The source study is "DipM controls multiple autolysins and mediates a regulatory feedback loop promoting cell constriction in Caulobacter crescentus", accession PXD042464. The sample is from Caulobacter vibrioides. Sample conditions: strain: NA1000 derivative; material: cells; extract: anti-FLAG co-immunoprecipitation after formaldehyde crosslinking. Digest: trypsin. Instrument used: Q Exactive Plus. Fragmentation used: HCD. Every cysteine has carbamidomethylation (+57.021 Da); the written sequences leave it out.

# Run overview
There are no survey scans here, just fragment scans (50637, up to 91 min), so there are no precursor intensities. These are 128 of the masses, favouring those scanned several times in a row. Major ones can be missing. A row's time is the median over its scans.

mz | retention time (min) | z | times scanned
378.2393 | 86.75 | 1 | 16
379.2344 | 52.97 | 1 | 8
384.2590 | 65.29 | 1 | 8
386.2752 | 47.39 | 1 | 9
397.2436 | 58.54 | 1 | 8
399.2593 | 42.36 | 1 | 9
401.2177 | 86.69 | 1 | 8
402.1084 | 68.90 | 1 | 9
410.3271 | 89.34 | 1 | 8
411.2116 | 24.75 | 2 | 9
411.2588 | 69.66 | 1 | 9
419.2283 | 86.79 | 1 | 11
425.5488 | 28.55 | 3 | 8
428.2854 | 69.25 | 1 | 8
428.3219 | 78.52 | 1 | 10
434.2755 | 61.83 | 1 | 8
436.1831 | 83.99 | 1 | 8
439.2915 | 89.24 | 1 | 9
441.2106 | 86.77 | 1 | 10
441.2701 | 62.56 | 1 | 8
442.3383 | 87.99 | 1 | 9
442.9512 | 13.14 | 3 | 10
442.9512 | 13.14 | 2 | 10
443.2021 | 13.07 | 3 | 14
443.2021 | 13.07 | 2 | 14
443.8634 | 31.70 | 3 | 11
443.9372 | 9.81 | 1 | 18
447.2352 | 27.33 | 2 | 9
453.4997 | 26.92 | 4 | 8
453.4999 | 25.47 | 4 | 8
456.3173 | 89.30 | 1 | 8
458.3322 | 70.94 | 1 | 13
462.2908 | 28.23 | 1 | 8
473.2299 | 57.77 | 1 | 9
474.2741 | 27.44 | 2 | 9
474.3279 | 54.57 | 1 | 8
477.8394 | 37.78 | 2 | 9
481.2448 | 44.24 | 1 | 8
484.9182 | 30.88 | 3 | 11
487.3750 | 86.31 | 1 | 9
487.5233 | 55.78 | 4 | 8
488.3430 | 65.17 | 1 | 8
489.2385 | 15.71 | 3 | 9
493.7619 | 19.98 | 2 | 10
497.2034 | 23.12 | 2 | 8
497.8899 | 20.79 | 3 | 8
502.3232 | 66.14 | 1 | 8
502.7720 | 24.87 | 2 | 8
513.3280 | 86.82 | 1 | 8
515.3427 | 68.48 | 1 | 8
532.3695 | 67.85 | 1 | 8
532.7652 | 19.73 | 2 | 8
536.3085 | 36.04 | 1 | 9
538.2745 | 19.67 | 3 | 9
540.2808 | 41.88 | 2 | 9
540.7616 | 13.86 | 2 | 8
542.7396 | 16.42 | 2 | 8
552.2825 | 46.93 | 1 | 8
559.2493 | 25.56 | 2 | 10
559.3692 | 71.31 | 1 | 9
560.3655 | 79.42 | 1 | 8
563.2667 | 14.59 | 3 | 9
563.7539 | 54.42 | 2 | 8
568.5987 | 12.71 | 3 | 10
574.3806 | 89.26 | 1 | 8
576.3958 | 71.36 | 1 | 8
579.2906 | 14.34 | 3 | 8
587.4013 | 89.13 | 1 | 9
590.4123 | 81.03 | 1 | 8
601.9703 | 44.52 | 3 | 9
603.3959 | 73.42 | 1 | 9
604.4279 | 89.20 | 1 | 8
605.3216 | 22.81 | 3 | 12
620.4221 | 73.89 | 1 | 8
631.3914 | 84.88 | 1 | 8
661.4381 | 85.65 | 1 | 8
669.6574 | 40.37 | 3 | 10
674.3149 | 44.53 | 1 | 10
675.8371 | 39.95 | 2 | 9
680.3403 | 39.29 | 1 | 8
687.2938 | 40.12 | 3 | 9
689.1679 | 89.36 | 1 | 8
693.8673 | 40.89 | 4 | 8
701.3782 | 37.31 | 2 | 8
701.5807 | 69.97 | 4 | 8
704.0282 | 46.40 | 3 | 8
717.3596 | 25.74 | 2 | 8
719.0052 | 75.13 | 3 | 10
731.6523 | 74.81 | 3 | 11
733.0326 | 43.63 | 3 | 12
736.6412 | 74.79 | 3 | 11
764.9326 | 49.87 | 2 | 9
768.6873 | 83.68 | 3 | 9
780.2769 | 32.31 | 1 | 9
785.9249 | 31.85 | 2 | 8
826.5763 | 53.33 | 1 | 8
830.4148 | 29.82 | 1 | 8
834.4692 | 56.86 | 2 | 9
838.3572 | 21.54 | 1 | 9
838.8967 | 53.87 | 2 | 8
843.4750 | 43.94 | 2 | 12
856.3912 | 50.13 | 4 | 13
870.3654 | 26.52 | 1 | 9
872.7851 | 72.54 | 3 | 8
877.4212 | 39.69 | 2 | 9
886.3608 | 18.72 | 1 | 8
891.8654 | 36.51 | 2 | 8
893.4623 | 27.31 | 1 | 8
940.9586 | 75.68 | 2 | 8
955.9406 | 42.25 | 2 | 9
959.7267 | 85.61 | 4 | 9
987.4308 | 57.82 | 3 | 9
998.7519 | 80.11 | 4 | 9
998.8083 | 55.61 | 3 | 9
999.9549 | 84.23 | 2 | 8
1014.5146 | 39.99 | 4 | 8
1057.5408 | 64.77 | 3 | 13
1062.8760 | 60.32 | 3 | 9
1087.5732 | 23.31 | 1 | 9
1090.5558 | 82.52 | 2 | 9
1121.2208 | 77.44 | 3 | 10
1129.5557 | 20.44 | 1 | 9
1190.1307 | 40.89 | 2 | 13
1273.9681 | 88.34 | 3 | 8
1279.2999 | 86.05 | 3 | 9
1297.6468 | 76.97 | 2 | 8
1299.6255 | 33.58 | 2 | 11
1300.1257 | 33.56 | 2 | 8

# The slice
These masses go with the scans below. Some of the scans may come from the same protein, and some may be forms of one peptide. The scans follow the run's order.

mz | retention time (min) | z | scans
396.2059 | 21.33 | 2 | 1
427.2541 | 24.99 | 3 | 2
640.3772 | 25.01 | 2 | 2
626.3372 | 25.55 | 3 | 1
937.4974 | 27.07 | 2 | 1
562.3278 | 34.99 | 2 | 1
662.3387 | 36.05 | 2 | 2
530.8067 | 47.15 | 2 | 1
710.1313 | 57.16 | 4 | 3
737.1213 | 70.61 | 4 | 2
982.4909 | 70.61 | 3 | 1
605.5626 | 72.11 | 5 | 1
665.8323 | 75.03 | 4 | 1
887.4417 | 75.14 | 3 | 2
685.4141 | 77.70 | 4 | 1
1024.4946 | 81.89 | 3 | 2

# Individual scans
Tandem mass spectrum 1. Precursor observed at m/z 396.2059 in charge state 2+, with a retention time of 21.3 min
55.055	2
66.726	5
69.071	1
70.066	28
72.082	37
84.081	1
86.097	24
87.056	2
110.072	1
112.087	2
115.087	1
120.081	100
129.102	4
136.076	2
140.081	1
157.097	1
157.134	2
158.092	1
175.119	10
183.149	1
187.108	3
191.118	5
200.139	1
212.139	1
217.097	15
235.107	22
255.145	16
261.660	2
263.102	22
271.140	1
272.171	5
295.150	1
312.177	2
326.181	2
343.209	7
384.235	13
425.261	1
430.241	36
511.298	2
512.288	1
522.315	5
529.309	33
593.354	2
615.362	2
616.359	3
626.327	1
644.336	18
Matched peaks: 175.12 = y1 +R | 272.17 = y2 +P | 343.21 = y3 +A | 430.24 = y4 +S | 529.31 = y5 +V | 644.34 = y6 +D | 263.10 = b2 +FD | 158.09 = y1-NH3 | 255.15 = y2-NH3 | 326.18 = y3-NH3 | 511.30 = y5-H2O | 512.29 = y5-NH3 | 626.33 = y6-H2O | 235.11 = a2 | 187.11 = internal VS | 70.07 = Imm-P | 72.08 = Imm-V | 112.09 = Imm-R-NH3 | 120.08 = Imm-F
Potential peptides:
- FDVSAPR (99%)
From: beta-glucosidase (CCNA_03149, A0A0H3CBJ4)

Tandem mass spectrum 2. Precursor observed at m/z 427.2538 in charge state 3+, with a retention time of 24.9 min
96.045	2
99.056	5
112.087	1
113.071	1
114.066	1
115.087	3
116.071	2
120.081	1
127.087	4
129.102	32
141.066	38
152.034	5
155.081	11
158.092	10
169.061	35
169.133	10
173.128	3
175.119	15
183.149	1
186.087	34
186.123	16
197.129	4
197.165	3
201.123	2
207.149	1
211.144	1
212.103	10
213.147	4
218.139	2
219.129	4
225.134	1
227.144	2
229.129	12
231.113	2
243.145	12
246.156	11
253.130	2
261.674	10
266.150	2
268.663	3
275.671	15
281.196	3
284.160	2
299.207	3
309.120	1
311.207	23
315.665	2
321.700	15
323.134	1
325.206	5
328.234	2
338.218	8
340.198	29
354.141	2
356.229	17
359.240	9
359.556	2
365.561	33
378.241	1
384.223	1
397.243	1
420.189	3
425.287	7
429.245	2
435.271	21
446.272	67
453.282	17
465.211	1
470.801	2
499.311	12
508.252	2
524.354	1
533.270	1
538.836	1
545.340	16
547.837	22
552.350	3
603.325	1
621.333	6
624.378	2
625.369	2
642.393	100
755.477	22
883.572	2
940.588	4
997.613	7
Matched peaks: 175.12 = y1 +R | 246.16 = y2 +A | 359.24 = y3 +I | 446.27 = y4 +S | 545.34 = y5 +V | 642.39 = y6 +P | 321.70 = y6^2+ | 755.48 = y7 +L | 378.24 = y7^2+ | 883.57 = y8 +K | 940.59 = y9 +G | 470.80 = y9^2+ | 997.61 = y10 +G | 499.31 = y10^2+ | 547.84 = y11^2+ +P | 365.56 = y11^3+ | 186.09 = b2 +AN | 229.13 = y2-NH3 | 429.25 = y4-NH3 | 624.38 = y6-H2O | 625.37 = y6-NH3 | 538.84 = y11-H2O^2+ | 169.06 = b2-NH3 | 323.13 = b4-NH3 | 508.25 = b6-NH3 | 621.33 = b7-NH3 | 158.09 = a2 | 127.09 = internal PG-CO | 155.08 = internal PG | 169.13 = internal PV-CO | 173.13 = internal SI-CO | 183.15 = internal LP-CO | 186.12 = internal GK | 197.13 = internal PV | 201.12 = internal SI | 211.14 = internal LP | 212.10 = internal NP | 243.15 = internal GGK | 266.15 = internal PVS-H2O | 284.16 = internal PVS | 299.21 = internal GKL | 340.20 = internal PGGK | 356.23 = internal GGKL | 397.24 = internal LPVS | 453.28 = internal PGGKL | 112.09 = Imm-R-NH3
Potential peptides:
- ANPGGKLPVSIAR (99%)
From: beta-glucosidase (CCNA_03149, A0A0H3CBJ4)

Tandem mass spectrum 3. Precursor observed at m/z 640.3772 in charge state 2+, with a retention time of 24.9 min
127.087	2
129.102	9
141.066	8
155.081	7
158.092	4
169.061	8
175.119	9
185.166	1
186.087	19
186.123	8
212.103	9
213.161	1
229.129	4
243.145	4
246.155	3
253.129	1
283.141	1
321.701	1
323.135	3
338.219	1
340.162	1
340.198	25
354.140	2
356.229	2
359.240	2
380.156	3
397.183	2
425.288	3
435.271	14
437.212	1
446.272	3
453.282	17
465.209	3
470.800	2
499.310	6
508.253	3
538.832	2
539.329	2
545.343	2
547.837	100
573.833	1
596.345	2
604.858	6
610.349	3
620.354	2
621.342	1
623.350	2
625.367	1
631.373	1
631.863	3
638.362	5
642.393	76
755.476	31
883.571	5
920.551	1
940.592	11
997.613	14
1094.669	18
The same neutral mass as scan 2, at another charge and at about the same time. Recurring here: scan 2's y6^2+, y7, y8, y9, y9^2+, y10, y10^2+ and y11^2+.
Matched peaks: 175.12 = y1 +R | 246.16 = y2 +A | 359.24 = y3 +I | 446.27 = y4 +S | 545.34 = y5 +V | 642.39 = y6 +P | 321.70 = y6^2+ | 755.48 = y7 +L | 883.57 = y8 +K | 940.59 = y9 +G | 470.80 = y9^2+ | 997.61 = y10 +G | 499.31 = y10^2+ | 1094.67 = y11 +P | 547.84 = y11^2+ | 604.86 = y12^2+ +N | 186.09 = b2 +AN | 283.14 = b3 +P | 340.16 = b4 +G | 397.18 = b5 +G | 638.36 = b7 +KL | 229.13 = y2-NH3 | 625.37 = y6-NH3 | 538.83 = y11-H2O^2+ | 539.33 = y11-NH3^2+ | 596.35 = y12-NH3^2+ | 169.06 = b2-NH3 | 323.14 = b4-NH3 | 380.16 = b5-NH3 | 508.25 = b6-NH3 | 620.35 = b7-H2O | 621.34 = b7-NH3 | 158.09 = a2 | 631.37 = precursor-H2O^2+ | 631.86 = precursor-NH3^2+ | 127.09 = internal PG-CO | 155.08 = internal PG | 186.12 = internal GK | 212.10 = internal NP | 243.15 = internal GGK | 340.20 = internal PGGK | 356.23 = internal GGKL | 453.28 = internal PGGKL
Potential peptides:
- ANPGGKLPVSIAR (99%)
From: beta-glucosidase (CCNA_03149, A0A0H3CBJ4)

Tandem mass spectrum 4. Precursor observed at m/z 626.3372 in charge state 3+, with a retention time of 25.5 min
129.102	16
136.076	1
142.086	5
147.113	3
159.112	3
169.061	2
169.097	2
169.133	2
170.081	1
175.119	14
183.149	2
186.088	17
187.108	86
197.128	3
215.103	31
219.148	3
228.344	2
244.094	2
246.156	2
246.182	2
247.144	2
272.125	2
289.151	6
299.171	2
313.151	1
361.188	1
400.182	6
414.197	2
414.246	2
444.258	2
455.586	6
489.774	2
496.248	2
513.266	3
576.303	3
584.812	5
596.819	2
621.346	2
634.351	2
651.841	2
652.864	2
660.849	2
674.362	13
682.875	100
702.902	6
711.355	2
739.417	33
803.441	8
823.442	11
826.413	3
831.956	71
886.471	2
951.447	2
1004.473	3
Matched peaks: 175.12 = y1 +R | 246.16 = y2 +A | 444.26 = y4 +PT | 584.81 = y9^2+ | 634.35 = y10^2+ +V | 682.88 = y11^2+ +P | 739.42 = y12^2+ +L | 803.44 = y13^2+ +Q | 831.96 = y14^2+ +G | 215.10 = b2 +DV | 272.13 = b3 +G | 400.18 = b4 +Q | 513.27 = b5 +L | 576.30 = y9-NH3^2+ | 674.36 = y11-NH3^2+ | 823.44 = y14-NH3^2+ | 187.11 = a2 | 169.13 = internal PV-CO | 186.09 = internal GQ | 197.13 = internal PV | 299.17 = internal GQL | 136.08 = Imm-Y
Potential peptides:
- DVGQLPVYYNRKPTAR (99%)
From: beta-glucosidase (CCNA_03149, A0A0H3CBJ4)

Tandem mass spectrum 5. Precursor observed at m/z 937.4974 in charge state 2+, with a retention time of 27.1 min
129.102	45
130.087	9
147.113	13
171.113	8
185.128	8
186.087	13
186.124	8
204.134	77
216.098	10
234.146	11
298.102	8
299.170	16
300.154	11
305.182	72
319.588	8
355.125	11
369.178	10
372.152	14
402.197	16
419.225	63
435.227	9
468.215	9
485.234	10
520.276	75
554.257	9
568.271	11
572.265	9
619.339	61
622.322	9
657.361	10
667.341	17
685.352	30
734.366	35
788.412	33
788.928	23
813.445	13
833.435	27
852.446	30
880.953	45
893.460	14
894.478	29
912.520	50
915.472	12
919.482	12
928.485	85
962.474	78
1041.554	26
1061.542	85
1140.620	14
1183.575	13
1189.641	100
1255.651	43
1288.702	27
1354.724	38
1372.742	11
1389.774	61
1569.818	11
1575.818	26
Matched peaks: 147.11 = y1 +K | 204.13 = y2 +G | 305.18 = y3 +T | 419.23 = y4 +N | 520.28 = y5 +T | 619.34 = y6 +V | 734.37 = y7 +D | 833.44 = y8 +V | 962.47 = y9 +E | 1061.54 = y10 +V | 1189.64 = y11 +K | 1288.70 = y12 +V | 1389.77 = y13 +T | 1575.82 = y15 +GE | 788.41 = y15^2+ | 852.45 = y16^2+ +Q | 880.95 = y17^2+ +G | 171.11 = b2 +IG | 299.17 = b3 +Q | 485.23 = b5 +GE | 685.35 = b7 +TV | 813.45 = b8 +K | 912.52 = b9 +V | 1041.55 = b10 +E | 1140.62 = b11 +V | 1255.65 = b12 +D | 1354.72 = b13 +V | 1569.82 = b15 +TN | 129.10 = y1-H2O | 130.09 = y1-NH3 | 186.12 = y2-H2O | 402.20 = y4-NH3 | 1372.74 = y13-NH3 | 468.22 = b5-NH3 | 568.27 = b6-H2O | 667.34 = b7-H2O | 928.49 = precursor-H2O^2+ | 186.09 = internal GQ | 216.10 = internal TN | 372.15 = internal GQGE
Potential peptides:
- IGQGETVKVEVDVTNTGK (99%)
From: beta-glucosidase (CCNA_03149, A0A0H3CBJ4)

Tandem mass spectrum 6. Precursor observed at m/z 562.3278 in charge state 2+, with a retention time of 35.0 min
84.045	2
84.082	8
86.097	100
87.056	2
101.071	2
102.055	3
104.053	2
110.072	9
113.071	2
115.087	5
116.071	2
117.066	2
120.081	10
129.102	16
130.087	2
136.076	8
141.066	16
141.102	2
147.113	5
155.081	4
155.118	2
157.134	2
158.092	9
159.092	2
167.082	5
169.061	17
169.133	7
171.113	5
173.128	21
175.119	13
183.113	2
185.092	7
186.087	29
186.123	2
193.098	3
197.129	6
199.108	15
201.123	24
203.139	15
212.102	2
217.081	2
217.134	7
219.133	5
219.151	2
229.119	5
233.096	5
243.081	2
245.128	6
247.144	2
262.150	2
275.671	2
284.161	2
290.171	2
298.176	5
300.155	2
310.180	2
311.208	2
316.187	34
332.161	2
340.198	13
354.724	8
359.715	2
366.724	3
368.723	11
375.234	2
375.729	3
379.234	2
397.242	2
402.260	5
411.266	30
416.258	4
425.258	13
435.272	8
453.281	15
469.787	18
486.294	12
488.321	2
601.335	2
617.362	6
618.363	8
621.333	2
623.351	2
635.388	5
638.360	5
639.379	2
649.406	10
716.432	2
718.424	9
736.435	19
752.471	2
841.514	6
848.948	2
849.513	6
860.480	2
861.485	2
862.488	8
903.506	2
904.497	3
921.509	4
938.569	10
Against scan 2, the neutral mass is about 156.10 Da lighter. The peaks in common include that scan's b2. Moved by the same mass, divided by the ion's charge: that scan's y3 to 203.14 (y2 here), y4 to 290.17 (y3 here), y6 to 486.29 (y5 here), y10 to 841.51 (y9 here), y11^2+ to 469.79 (y10^2+ here).
Matched peaks: 203.14 = y2 +IA | 290.17 = y3 +S | 486.29 = y5 +PV | 841.51 = y9 | 938.57 = y10 +P | 469.79 = y10^2+ | 186.09 = b2 +AN | 638.36 = b7 | 921.51 = b10 +PVS | 169.06 = b2-NH3 | 621.33 = b7-NH3 | 903.51 = b10-H2O | 904.50 = b10-NH3 | 158.09 = a2 | 212.10 = internal PGG | 284.16 = internal PVS | 340.20 = internal PGGK | 397.24 = internal LPVS | 453.28 = internal PGGKL | 84.08 = Imm-K-NH3 | 86.10 = Imm-L/I | 87.06 = Imm-N
Potential peptides:
- ANPGGKLPVSIA (55%)
- other (45%)
From: beta-glucosidase (CCNA_03149, A0A0H3CBJ4), if the peptide is right

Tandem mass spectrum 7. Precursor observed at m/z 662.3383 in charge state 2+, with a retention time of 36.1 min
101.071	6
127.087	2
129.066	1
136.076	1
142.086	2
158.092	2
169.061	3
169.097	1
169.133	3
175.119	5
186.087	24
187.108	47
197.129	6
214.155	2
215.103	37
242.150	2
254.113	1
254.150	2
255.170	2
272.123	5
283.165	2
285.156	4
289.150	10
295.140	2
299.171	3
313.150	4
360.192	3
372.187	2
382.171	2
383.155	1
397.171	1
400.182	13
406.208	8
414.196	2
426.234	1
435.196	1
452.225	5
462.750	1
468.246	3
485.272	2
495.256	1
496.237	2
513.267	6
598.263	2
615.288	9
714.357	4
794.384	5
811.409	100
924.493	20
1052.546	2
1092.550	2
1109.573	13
Against scan 4, the neutral mass is about 553.33 Da lighter. Recurring here: scan 4's b2, b3, b4, b5 and y1. Moved by the same mass, divided by the ion's charge: scan 4's y11^2+ to 406.21 (y6^2+ here), y12^2+ to 462.75 (y7^2+ here).
Matched peaks: 175.12 = y1 +R | 452.23 = y3 +YN | 615.29 = y4 +Y | 714.36 = y5 +V | 811.41 = y6 +P | 406.21 = y6^2+ | 924.49 = y7 +L | 462.75 = y7^2+ | 1052.55 = y8 +Q | 1109.57 = y9 +G | 215.10 = b2 +DV | 272.12 = b3 +G | 400.18 = b4 +Q | 513.27 = b5 +L | 158.09 = y1-NH3 | 435.20 = y3-NH3 | 598.26 = y4-NH3 | 794.38 = y6-NH3 | 1092.55 = y9-NH3 | 254.11 = b3-H2O | 382.17 = b4-H2O | 383.16 = b4-NH3 | 495.26 = b5-H2O | 496.24 = b5-NH3 | 187.11 = a2 | 372.19 = a4 | 485.27 = a5 | 169.13 = internal PV-CO | 186.09 = internal GQ | 197.13 = internal PV | 214.16 = internal QL-CO | 242.15 = internal QL | 285.16 = internal VGQ | 299.17 = internal GQL | 360.19 = internal PVY | 101.07 = Imm-Q | 136.08 = Imm-Y
Potential peptides:
- DVGQLPVYYNR (99%)
From: beta-glucosidase (CCNA_03149, A0A0H3CBJ4)

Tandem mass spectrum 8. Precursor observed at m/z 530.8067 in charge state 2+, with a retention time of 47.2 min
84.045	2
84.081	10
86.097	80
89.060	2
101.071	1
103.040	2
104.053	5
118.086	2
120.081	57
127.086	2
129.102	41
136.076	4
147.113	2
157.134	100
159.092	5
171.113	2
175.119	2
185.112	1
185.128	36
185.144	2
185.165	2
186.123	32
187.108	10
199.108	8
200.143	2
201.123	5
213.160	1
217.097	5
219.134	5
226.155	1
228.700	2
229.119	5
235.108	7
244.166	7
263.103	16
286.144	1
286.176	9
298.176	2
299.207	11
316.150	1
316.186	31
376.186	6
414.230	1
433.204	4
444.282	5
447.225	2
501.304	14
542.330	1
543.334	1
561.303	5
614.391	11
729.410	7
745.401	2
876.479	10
Matched peaks: 118.09 = y1 +V | 219.13 = y2 +T | 316.19 = y3 +P | 444.28 = y4 +K | 501.30 = y5 +G | 614.39 = y6 +L | 729.41 = y7 +D | 876.48 = y8 +F | 185.13 = b2 +AI | 447.23 = b4 +FD | 201.12 = y2-H2O | 298.18 = y3-H2O | 157.13 = a2 | 171.11 = internal LG | 186.12 = internal GK | 199.11 = internal PT | 226.16 = internal KP | 229.12 = internal DL | 235.11 = internal FD-CO | 263.10 = internal FD | 299.21 = internal LGK | 376.19 = internal IFD | 84.08 = Imm-K-NH3 | 86.10 = Imm-L/I | 120.08 = Imm-F
Potential peptides:
- AIFDLGKPTV (99%)
From: beta-glucosidase (CCNA_03149, A0A0H3CBJ4)

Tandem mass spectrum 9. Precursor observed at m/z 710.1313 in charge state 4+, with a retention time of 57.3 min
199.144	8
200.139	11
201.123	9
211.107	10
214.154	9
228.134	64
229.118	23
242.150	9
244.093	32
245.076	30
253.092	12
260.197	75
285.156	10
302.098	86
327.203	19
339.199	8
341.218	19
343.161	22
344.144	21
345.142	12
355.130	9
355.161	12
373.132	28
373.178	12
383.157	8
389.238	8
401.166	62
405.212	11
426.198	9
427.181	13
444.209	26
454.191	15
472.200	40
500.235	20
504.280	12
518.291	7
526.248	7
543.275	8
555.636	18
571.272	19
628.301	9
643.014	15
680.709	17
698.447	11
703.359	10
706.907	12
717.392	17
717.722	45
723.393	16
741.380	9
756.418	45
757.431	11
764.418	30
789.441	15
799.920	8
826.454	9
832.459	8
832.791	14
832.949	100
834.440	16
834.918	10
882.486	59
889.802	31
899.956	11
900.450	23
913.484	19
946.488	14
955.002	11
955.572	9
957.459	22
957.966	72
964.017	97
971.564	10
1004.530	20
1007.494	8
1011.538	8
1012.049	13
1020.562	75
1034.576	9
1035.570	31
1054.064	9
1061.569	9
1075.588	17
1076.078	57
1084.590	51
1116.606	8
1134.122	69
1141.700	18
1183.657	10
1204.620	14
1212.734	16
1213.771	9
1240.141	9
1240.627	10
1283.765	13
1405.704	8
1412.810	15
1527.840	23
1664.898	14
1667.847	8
Matched peaks: 260.20 = y2 +LK | 389.24 = y3 +E | 698.45 = y6 +PVL | 1141.70 = y10 | 1212.73 = y11 +A | 1283.77 = y12 +A | 1412.81 = y13 +E | 706.91 = y13^2+ | 1527.84 = y14 +D | 764.42 = y14^2+ | 1664.90 = y15 +H | 832.95 = y15^2+ | 555.64 = y15^3+ | 882.49 = y16^2+ +V | 964.02 = y17^2+ +Y | 643.01 = y17^3+ | 1020.56 = y18^2+ +L | 680.71 = y18^3+ | 1084.59 = y19^2+ +Q | 723.39 = y19^3+ | 1134.12 = y20^2+ +V | 756.42 = y20^3+ | 1183.66 = y21^2+ +V | 789.44 = y21^3+ | 832.46 = y22^3+ +E | 889.80 = y24^3+ +GD | 913.48 = y25^3+ +A | 228.13 = b3 +VAG | 343.16 = b4 +D | 472.20 = b5 +E | 571.27 = b6 +V | 955.00 = y17-H2O^2+ | 1012.05 = y18-NH3^2+ | 1075.59 = y19-H2O^2+ | 1076.08 = y19-NH3^2+ | 454.19 = b5-H2O | 200.14 = a3 | 444.21 = a5 | 543.28 = a6 | 199.14 = internal VV | 201.12 = internal VT | 211.11 = internal EV-H2O | 214.15 = internal QL-CO | 229.12 = internal EV | 242.15 = internal QL | 244.09 = internal AGD | 245.08 = internal DE | 253.09 = internal HD | 302.10 = internal GDE | 327.20 = internal VVQ | 341.22 = internal VQL | 344.14 = internal DEV | 401.17 = internal GDEV | 405.21 = internal QLY | 504.28 = internal VQLY | 832.79 = y22^3+ iso1
Potential peptides:
- VAGDEVVQLYVHDEAASVTRPVLELK (99%)
From: beta-glucosidase (CCNA_03149, A0A0H3CBJ4)

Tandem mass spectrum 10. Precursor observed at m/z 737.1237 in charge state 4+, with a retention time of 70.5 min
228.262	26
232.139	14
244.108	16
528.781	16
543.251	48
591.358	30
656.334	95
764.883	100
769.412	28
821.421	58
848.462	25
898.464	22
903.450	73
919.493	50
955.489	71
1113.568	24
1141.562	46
Matched peaks: 232.14 = y2 +GR | 591.36 = y5 +VLF | 848.46 = y8 +AAD | 919.49 = y9 +A | 528.78 = y10^2+ +H | 1113.57 = y11 +G | 764.88 = y15^2+ | 821.42 = y16^2+ +L | 543.25 = b5 | 656.33 = b6 +I | 769.41 = b7 +I | 898.46 = b8 +E | 955.49 = b9 +G | 1141.56 = b10 +W | 244.11 = internal GW
Potential peptides:
- ERADAIIEGWYLGQETGHAAADVLFGR (90%)
From: beta-glucosidase (CCNA_03149, A0A0H3CBJ4)

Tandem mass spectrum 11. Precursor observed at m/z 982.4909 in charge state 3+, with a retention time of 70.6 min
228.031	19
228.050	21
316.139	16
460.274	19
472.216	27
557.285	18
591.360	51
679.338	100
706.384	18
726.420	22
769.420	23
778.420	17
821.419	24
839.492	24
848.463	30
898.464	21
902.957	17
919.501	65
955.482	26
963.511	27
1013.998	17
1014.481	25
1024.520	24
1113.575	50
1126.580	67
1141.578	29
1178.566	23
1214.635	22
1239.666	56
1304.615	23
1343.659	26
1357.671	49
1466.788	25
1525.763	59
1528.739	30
Same neutral mass as scan 10, in a different charge state and at about the same time. The peaks in common include that scan's b8, b9, b10, y5, y8, y9, y11 and y16^2+.
Matched peaks: 591.36 = y5 | 706.38 = y6 +D | 848.46 = y8 +AA | 919.50 = y9 +A | 1113.58 = y11 +GH | 557.29 = y11^2+ | 1214.64 = y12 +T | 1343.66 = y13 +E | 1528.74 = y15 +GQ | 821.42 = y16^2+ +L | 902.96 = y17^2+ +Y | 1024.52 = y19^2+ +GW | 472.22 = b4 | 769.42 = b7 +AII | 898.46 = b8 +E | 955.48 = b9 +G | 1141.58 = b10 +W | 1304.62 = b11 +Y | 1014.00 = b18^2+ | 1357.67 = b25^2+
Potential peptides:
- ERADAIIEGWYLGQETGHAAADVLFGR (99%)
From: beta-glucosidase (CCNA_03149, A0A0H3CBJ4)
Looks chimeric with: KAVAENIIYGAFDILEAK (2+, m/z 983.04): 460.27 = y4 | 726.42 = b7 | 963.51 = y9 | 1126.58 = y10 | 1239.67 = y11 | 1466.79 = y13

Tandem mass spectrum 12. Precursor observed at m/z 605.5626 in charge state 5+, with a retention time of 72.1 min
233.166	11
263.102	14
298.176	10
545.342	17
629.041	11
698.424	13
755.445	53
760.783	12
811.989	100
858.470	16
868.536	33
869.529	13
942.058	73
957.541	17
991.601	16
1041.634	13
Matched peaks: 545.34 = y4 | 698.42 = y12^2+ | 755.45 = y13^2+ +N | 811.99 = y14^2+ +L | 868.54 = y15^2+ +L | 942.06 = y16^2+ +F | 991.60 = y17^2+ +V | 263.10 = internal FD | 298.18 = internal PTV
Potential peptides:
- AIFDLGKPTVVFLLNGRPLSINLLKER (90%)
From: beta-glucosidase (CCNA_03149, A0A0H3CBJ4)

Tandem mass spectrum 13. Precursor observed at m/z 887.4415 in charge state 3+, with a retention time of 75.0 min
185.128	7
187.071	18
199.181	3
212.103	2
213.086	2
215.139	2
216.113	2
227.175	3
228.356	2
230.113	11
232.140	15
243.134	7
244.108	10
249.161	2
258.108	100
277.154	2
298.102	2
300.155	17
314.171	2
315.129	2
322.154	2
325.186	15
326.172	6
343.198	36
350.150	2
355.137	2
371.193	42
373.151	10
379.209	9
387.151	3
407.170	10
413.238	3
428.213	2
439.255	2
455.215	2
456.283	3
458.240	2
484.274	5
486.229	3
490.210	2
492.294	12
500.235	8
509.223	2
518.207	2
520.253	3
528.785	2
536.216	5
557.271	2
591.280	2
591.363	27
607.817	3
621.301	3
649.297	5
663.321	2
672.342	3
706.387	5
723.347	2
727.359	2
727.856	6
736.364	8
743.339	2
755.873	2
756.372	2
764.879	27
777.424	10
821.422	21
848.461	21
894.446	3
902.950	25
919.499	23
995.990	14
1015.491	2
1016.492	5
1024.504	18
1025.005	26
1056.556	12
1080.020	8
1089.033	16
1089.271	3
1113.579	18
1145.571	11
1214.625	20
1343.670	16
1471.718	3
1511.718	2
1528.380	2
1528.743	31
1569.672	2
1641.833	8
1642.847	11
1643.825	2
Relative to scan 11, the neutral mass is about 285.15 Da lighter. Recurring here: scan 11's y9, y11, y12, y13, y15, y16^2+, y17^2+ and y19^2+. Moved by the same mass: scan 11's b4 to 187.07 (b2 here), b7 to 484.27 (b5 here).
Matched peaks: 232.14 = y2 +GR | 379.21 = y3 +F | 492.29 = y4 +L | 591.36 = y5 +V | 706.39 = y6 +D | 777.42 = y7 +A | 848.46 = y8 +A | 919.50 = y9 +A | 1056.56 = y10 +H | 528.79 = y10^2+ | 1113.58 = y11 +G | 1214.63 = y12 +T | 607.82 = y12^2+ | 1343.67 = y13 +E | 672.34 = y13^2+ | 1471.72 = y14 +Q | 736.36 = y14^2+ | 1528.74 = y15 +G | 764.88 = y15^2+ | 1641.83 = y16 +L | 821.42 = y16^2+ | 902.95 = y17^2+ +Y | 995.99 = y18^2+ +W | 1024.50 = y19^2+ +G | 1089.03 = y20^2+ +E | 1145.57 = y21^2+ +I | 187.07 = b2 +AD | 258.11 = b3 +A | 371.19 = b4 +I | 484.27 = b5 +I | 727.36 = y14-H2O^2+ | 727.86 = y14-NH3^2+ | 1511.72 = y15-NH3 | 755.87 = y15-H2O^2+ | 756.37 = y15-NH3^2+ | 894.45 = y17-NH3^2+ | 1015.49 = y19-H2O^2+ | 1080.02 = y20-H2O^2+ | 230.11 = a3 | 343.20 = a4 | 456.28 = a5 | 185.13 = internal AI | 199.18 = internal II-CO | 215.14 = internal IE-CO | 216.11 = internal GW-CO | 227.18 = internal II | 243.13 = internal IE | 244.11 = internal GW | 249.16 = internal YL-CO | 277.15 = internal YL | 300.16 = internal DAI | 315.13 = internal GQE | 322.15 = internal WY-CO | 350.15 = internal WY | 355.14 = internal EGW-H2O | 373.15 = internal EGW | 407.17 = internal GWY | 413.24 = internal DAII | 428.21 = internal LGQE | 520.25 = internal GWYL | 536.22 = internal EGWY | 1025.01 = y19^2+ iso1 | 1642.85 = y16 iso1
Potential peptides:
- ADAIIEGWYLGQETGHAAADVLFGR (99%)
From: beta-glucosidase (CCNA_03149, A0A0H3CBJ4)

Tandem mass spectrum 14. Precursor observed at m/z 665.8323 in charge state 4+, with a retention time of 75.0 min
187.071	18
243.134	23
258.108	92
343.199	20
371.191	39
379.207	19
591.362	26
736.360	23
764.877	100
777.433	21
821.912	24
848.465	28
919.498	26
Same neutral mass as scan 13, in a different charge state and at about the same time. Shared peaks include scan 13's b4, y3, y5, y7, y8, y9, y14^2+ and y15^2+.
Matched peaks: 379.21 = y3 +FGR | 591.36 = y5 +VL | 777.43 = y7 +AD | 848.47 = y8 +A | 919.50 = y9 +A | 736.36 = y14^2+ | 764.88 = y15^2+ +G | 187.07 = b2 +AD | 258.11 = b3 +A | 371.19 = b4 +I | 343.20 = a4 | 243.13 = internal IE
Potential peptides:
- ADAIIEGWYLGQETGHAAADVLFGR (90%)
From: beta-glucosidase (CCNA_03149, A0A0H3CBJ4)

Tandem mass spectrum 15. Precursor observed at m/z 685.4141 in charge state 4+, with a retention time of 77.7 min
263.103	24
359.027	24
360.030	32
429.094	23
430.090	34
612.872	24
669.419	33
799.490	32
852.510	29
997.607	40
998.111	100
Relative to scan 12, the neutral mass is about 285.15 Da lighter. Shifted by that mass, divided by the ion's charge: that scan's y13^2+ to 612.87 (y11^2+ here), y14^2+ to 669.42 (y12^2+ here), y16^2+ to 799.49 (y14^2+ here).
Matched peaks: 612.87 = y11^2+ | 669.42 = y12^2+ +L | 799.49 = y14^2+ +FL | 997.61 = y18^2+
Potential peptides:
- AIFDLGKPTVVFLLNGRPLSINLLK (60%)
- other (40%)
From: beta-glucosidase (CCNA_03149, A0A0H3CBJ4), if the peptide is right

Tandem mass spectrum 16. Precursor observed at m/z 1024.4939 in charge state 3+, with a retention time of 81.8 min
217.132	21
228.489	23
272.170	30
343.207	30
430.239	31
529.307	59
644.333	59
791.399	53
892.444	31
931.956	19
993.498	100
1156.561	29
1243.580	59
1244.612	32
Against scan 1, this peptide measures about 2280.06 Da heavier. Recurring here: that scan's y2, y3, y4, y5 and y6.
Matched peaks: 272.17 = y2 +PR | 343.21 = y3 +A | 430.24 = y4 +S | 529.31 = y5 +V | 644.33 = y6 +D | 791.40 = y7 +F | 892.44 = y8 +T | 993.50 = y9 +T | 1156.56 = y10 +Y | 1243.58 = y11 +S
Potential peptides:
- GYLDGETTPLYPFGFGLSYTTFDVSAPR (90%)
From: beta-glucosidase (CCNA_03149, A0A0H3CBJ4)

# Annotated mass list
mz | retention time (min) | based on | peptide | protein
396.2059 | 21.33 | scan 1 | FDVSAPR | beta-glucosidase (A0A0H3CBJ4)
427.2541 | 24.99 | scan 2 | ANPGGKLPVSIAR | beta-glucosidase (A0A0H3CBJ4)
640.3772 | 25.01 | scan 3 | ANPGGKLPVSIAR | beta-glucosidase (A0A0H3CBJ4)
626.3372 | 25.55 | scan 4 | DVGQLPVYYNRKPTAR | beta-glucosidase (A0A0H3CBJ4)
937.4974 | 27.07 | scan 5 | IGQGETVKVEVDVTNTGK | beta-glucosidase (A0A0H3CBJ4)
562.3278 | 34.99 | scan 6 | ANPGGKLPVSIA (uncertain) | beta-glucosidase (A0A0H3CBJ4), if the peptide is right
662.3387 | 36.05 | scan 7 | DVGQLPVYYNR | beta-glucosidase (A0A0H3CBJ4)
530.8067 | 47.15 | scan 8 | AIFDLGKPTV | beta-glucosidase (A0A0H3CBJ4)
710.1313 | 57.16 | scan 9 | VAGDEVVQLYVHDEAASVTRPVLELK | beta-glucosidase (A0A0H3CBJ4)
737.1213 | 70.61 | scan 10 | ERADAIIEGWYLGQETGHAAADVLFGR | beta-glucosidase (A0A0H3CBJ4)
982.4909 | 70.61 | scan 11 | ERADAIIEGWYLGQETGHAAADVLFGR | beta-glucosidase (A0A0H3CBJ4)
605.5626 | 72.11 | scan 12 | AIFDLGKPTVVFLLNGRPLSINLLKER | beta-glucosidase (A0A0H3CBJ4)
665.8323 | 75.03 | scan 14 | ADAIIEGWYLGQETGHAAADVLFGR | beta-glucosidase (A0A0H3CBJ4)
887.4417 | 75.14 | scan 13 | ADAIIEGWYLGQETGHAAADVLFGR | beta-glucosidase (A0A0H3CBJ4)
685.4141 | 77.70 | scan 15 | AIFDLGKPTVVFLLNGRPLSINLLK (uncertain) | beta-glucosidase (A0A0H3CBJ4), if the peptide is right
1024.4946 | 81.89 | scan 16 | GYLDGETTPLYPFGFGLSYTTFDVSAPR | beta-glucosidase (A0A0H3CBJ4)

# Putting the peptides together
- Scans 1, 2, 3, 4, 5, 7, 8, 9, 10, 11, 12, 13, 14 and 16: 11 peptides of beta-glucosidase (CCNA_03149, A0A0H3CBJ4). These scans cover residues 589-669, 671-698 and 704-747 of its 806 residues. Scans 6 and 15 may belong here too.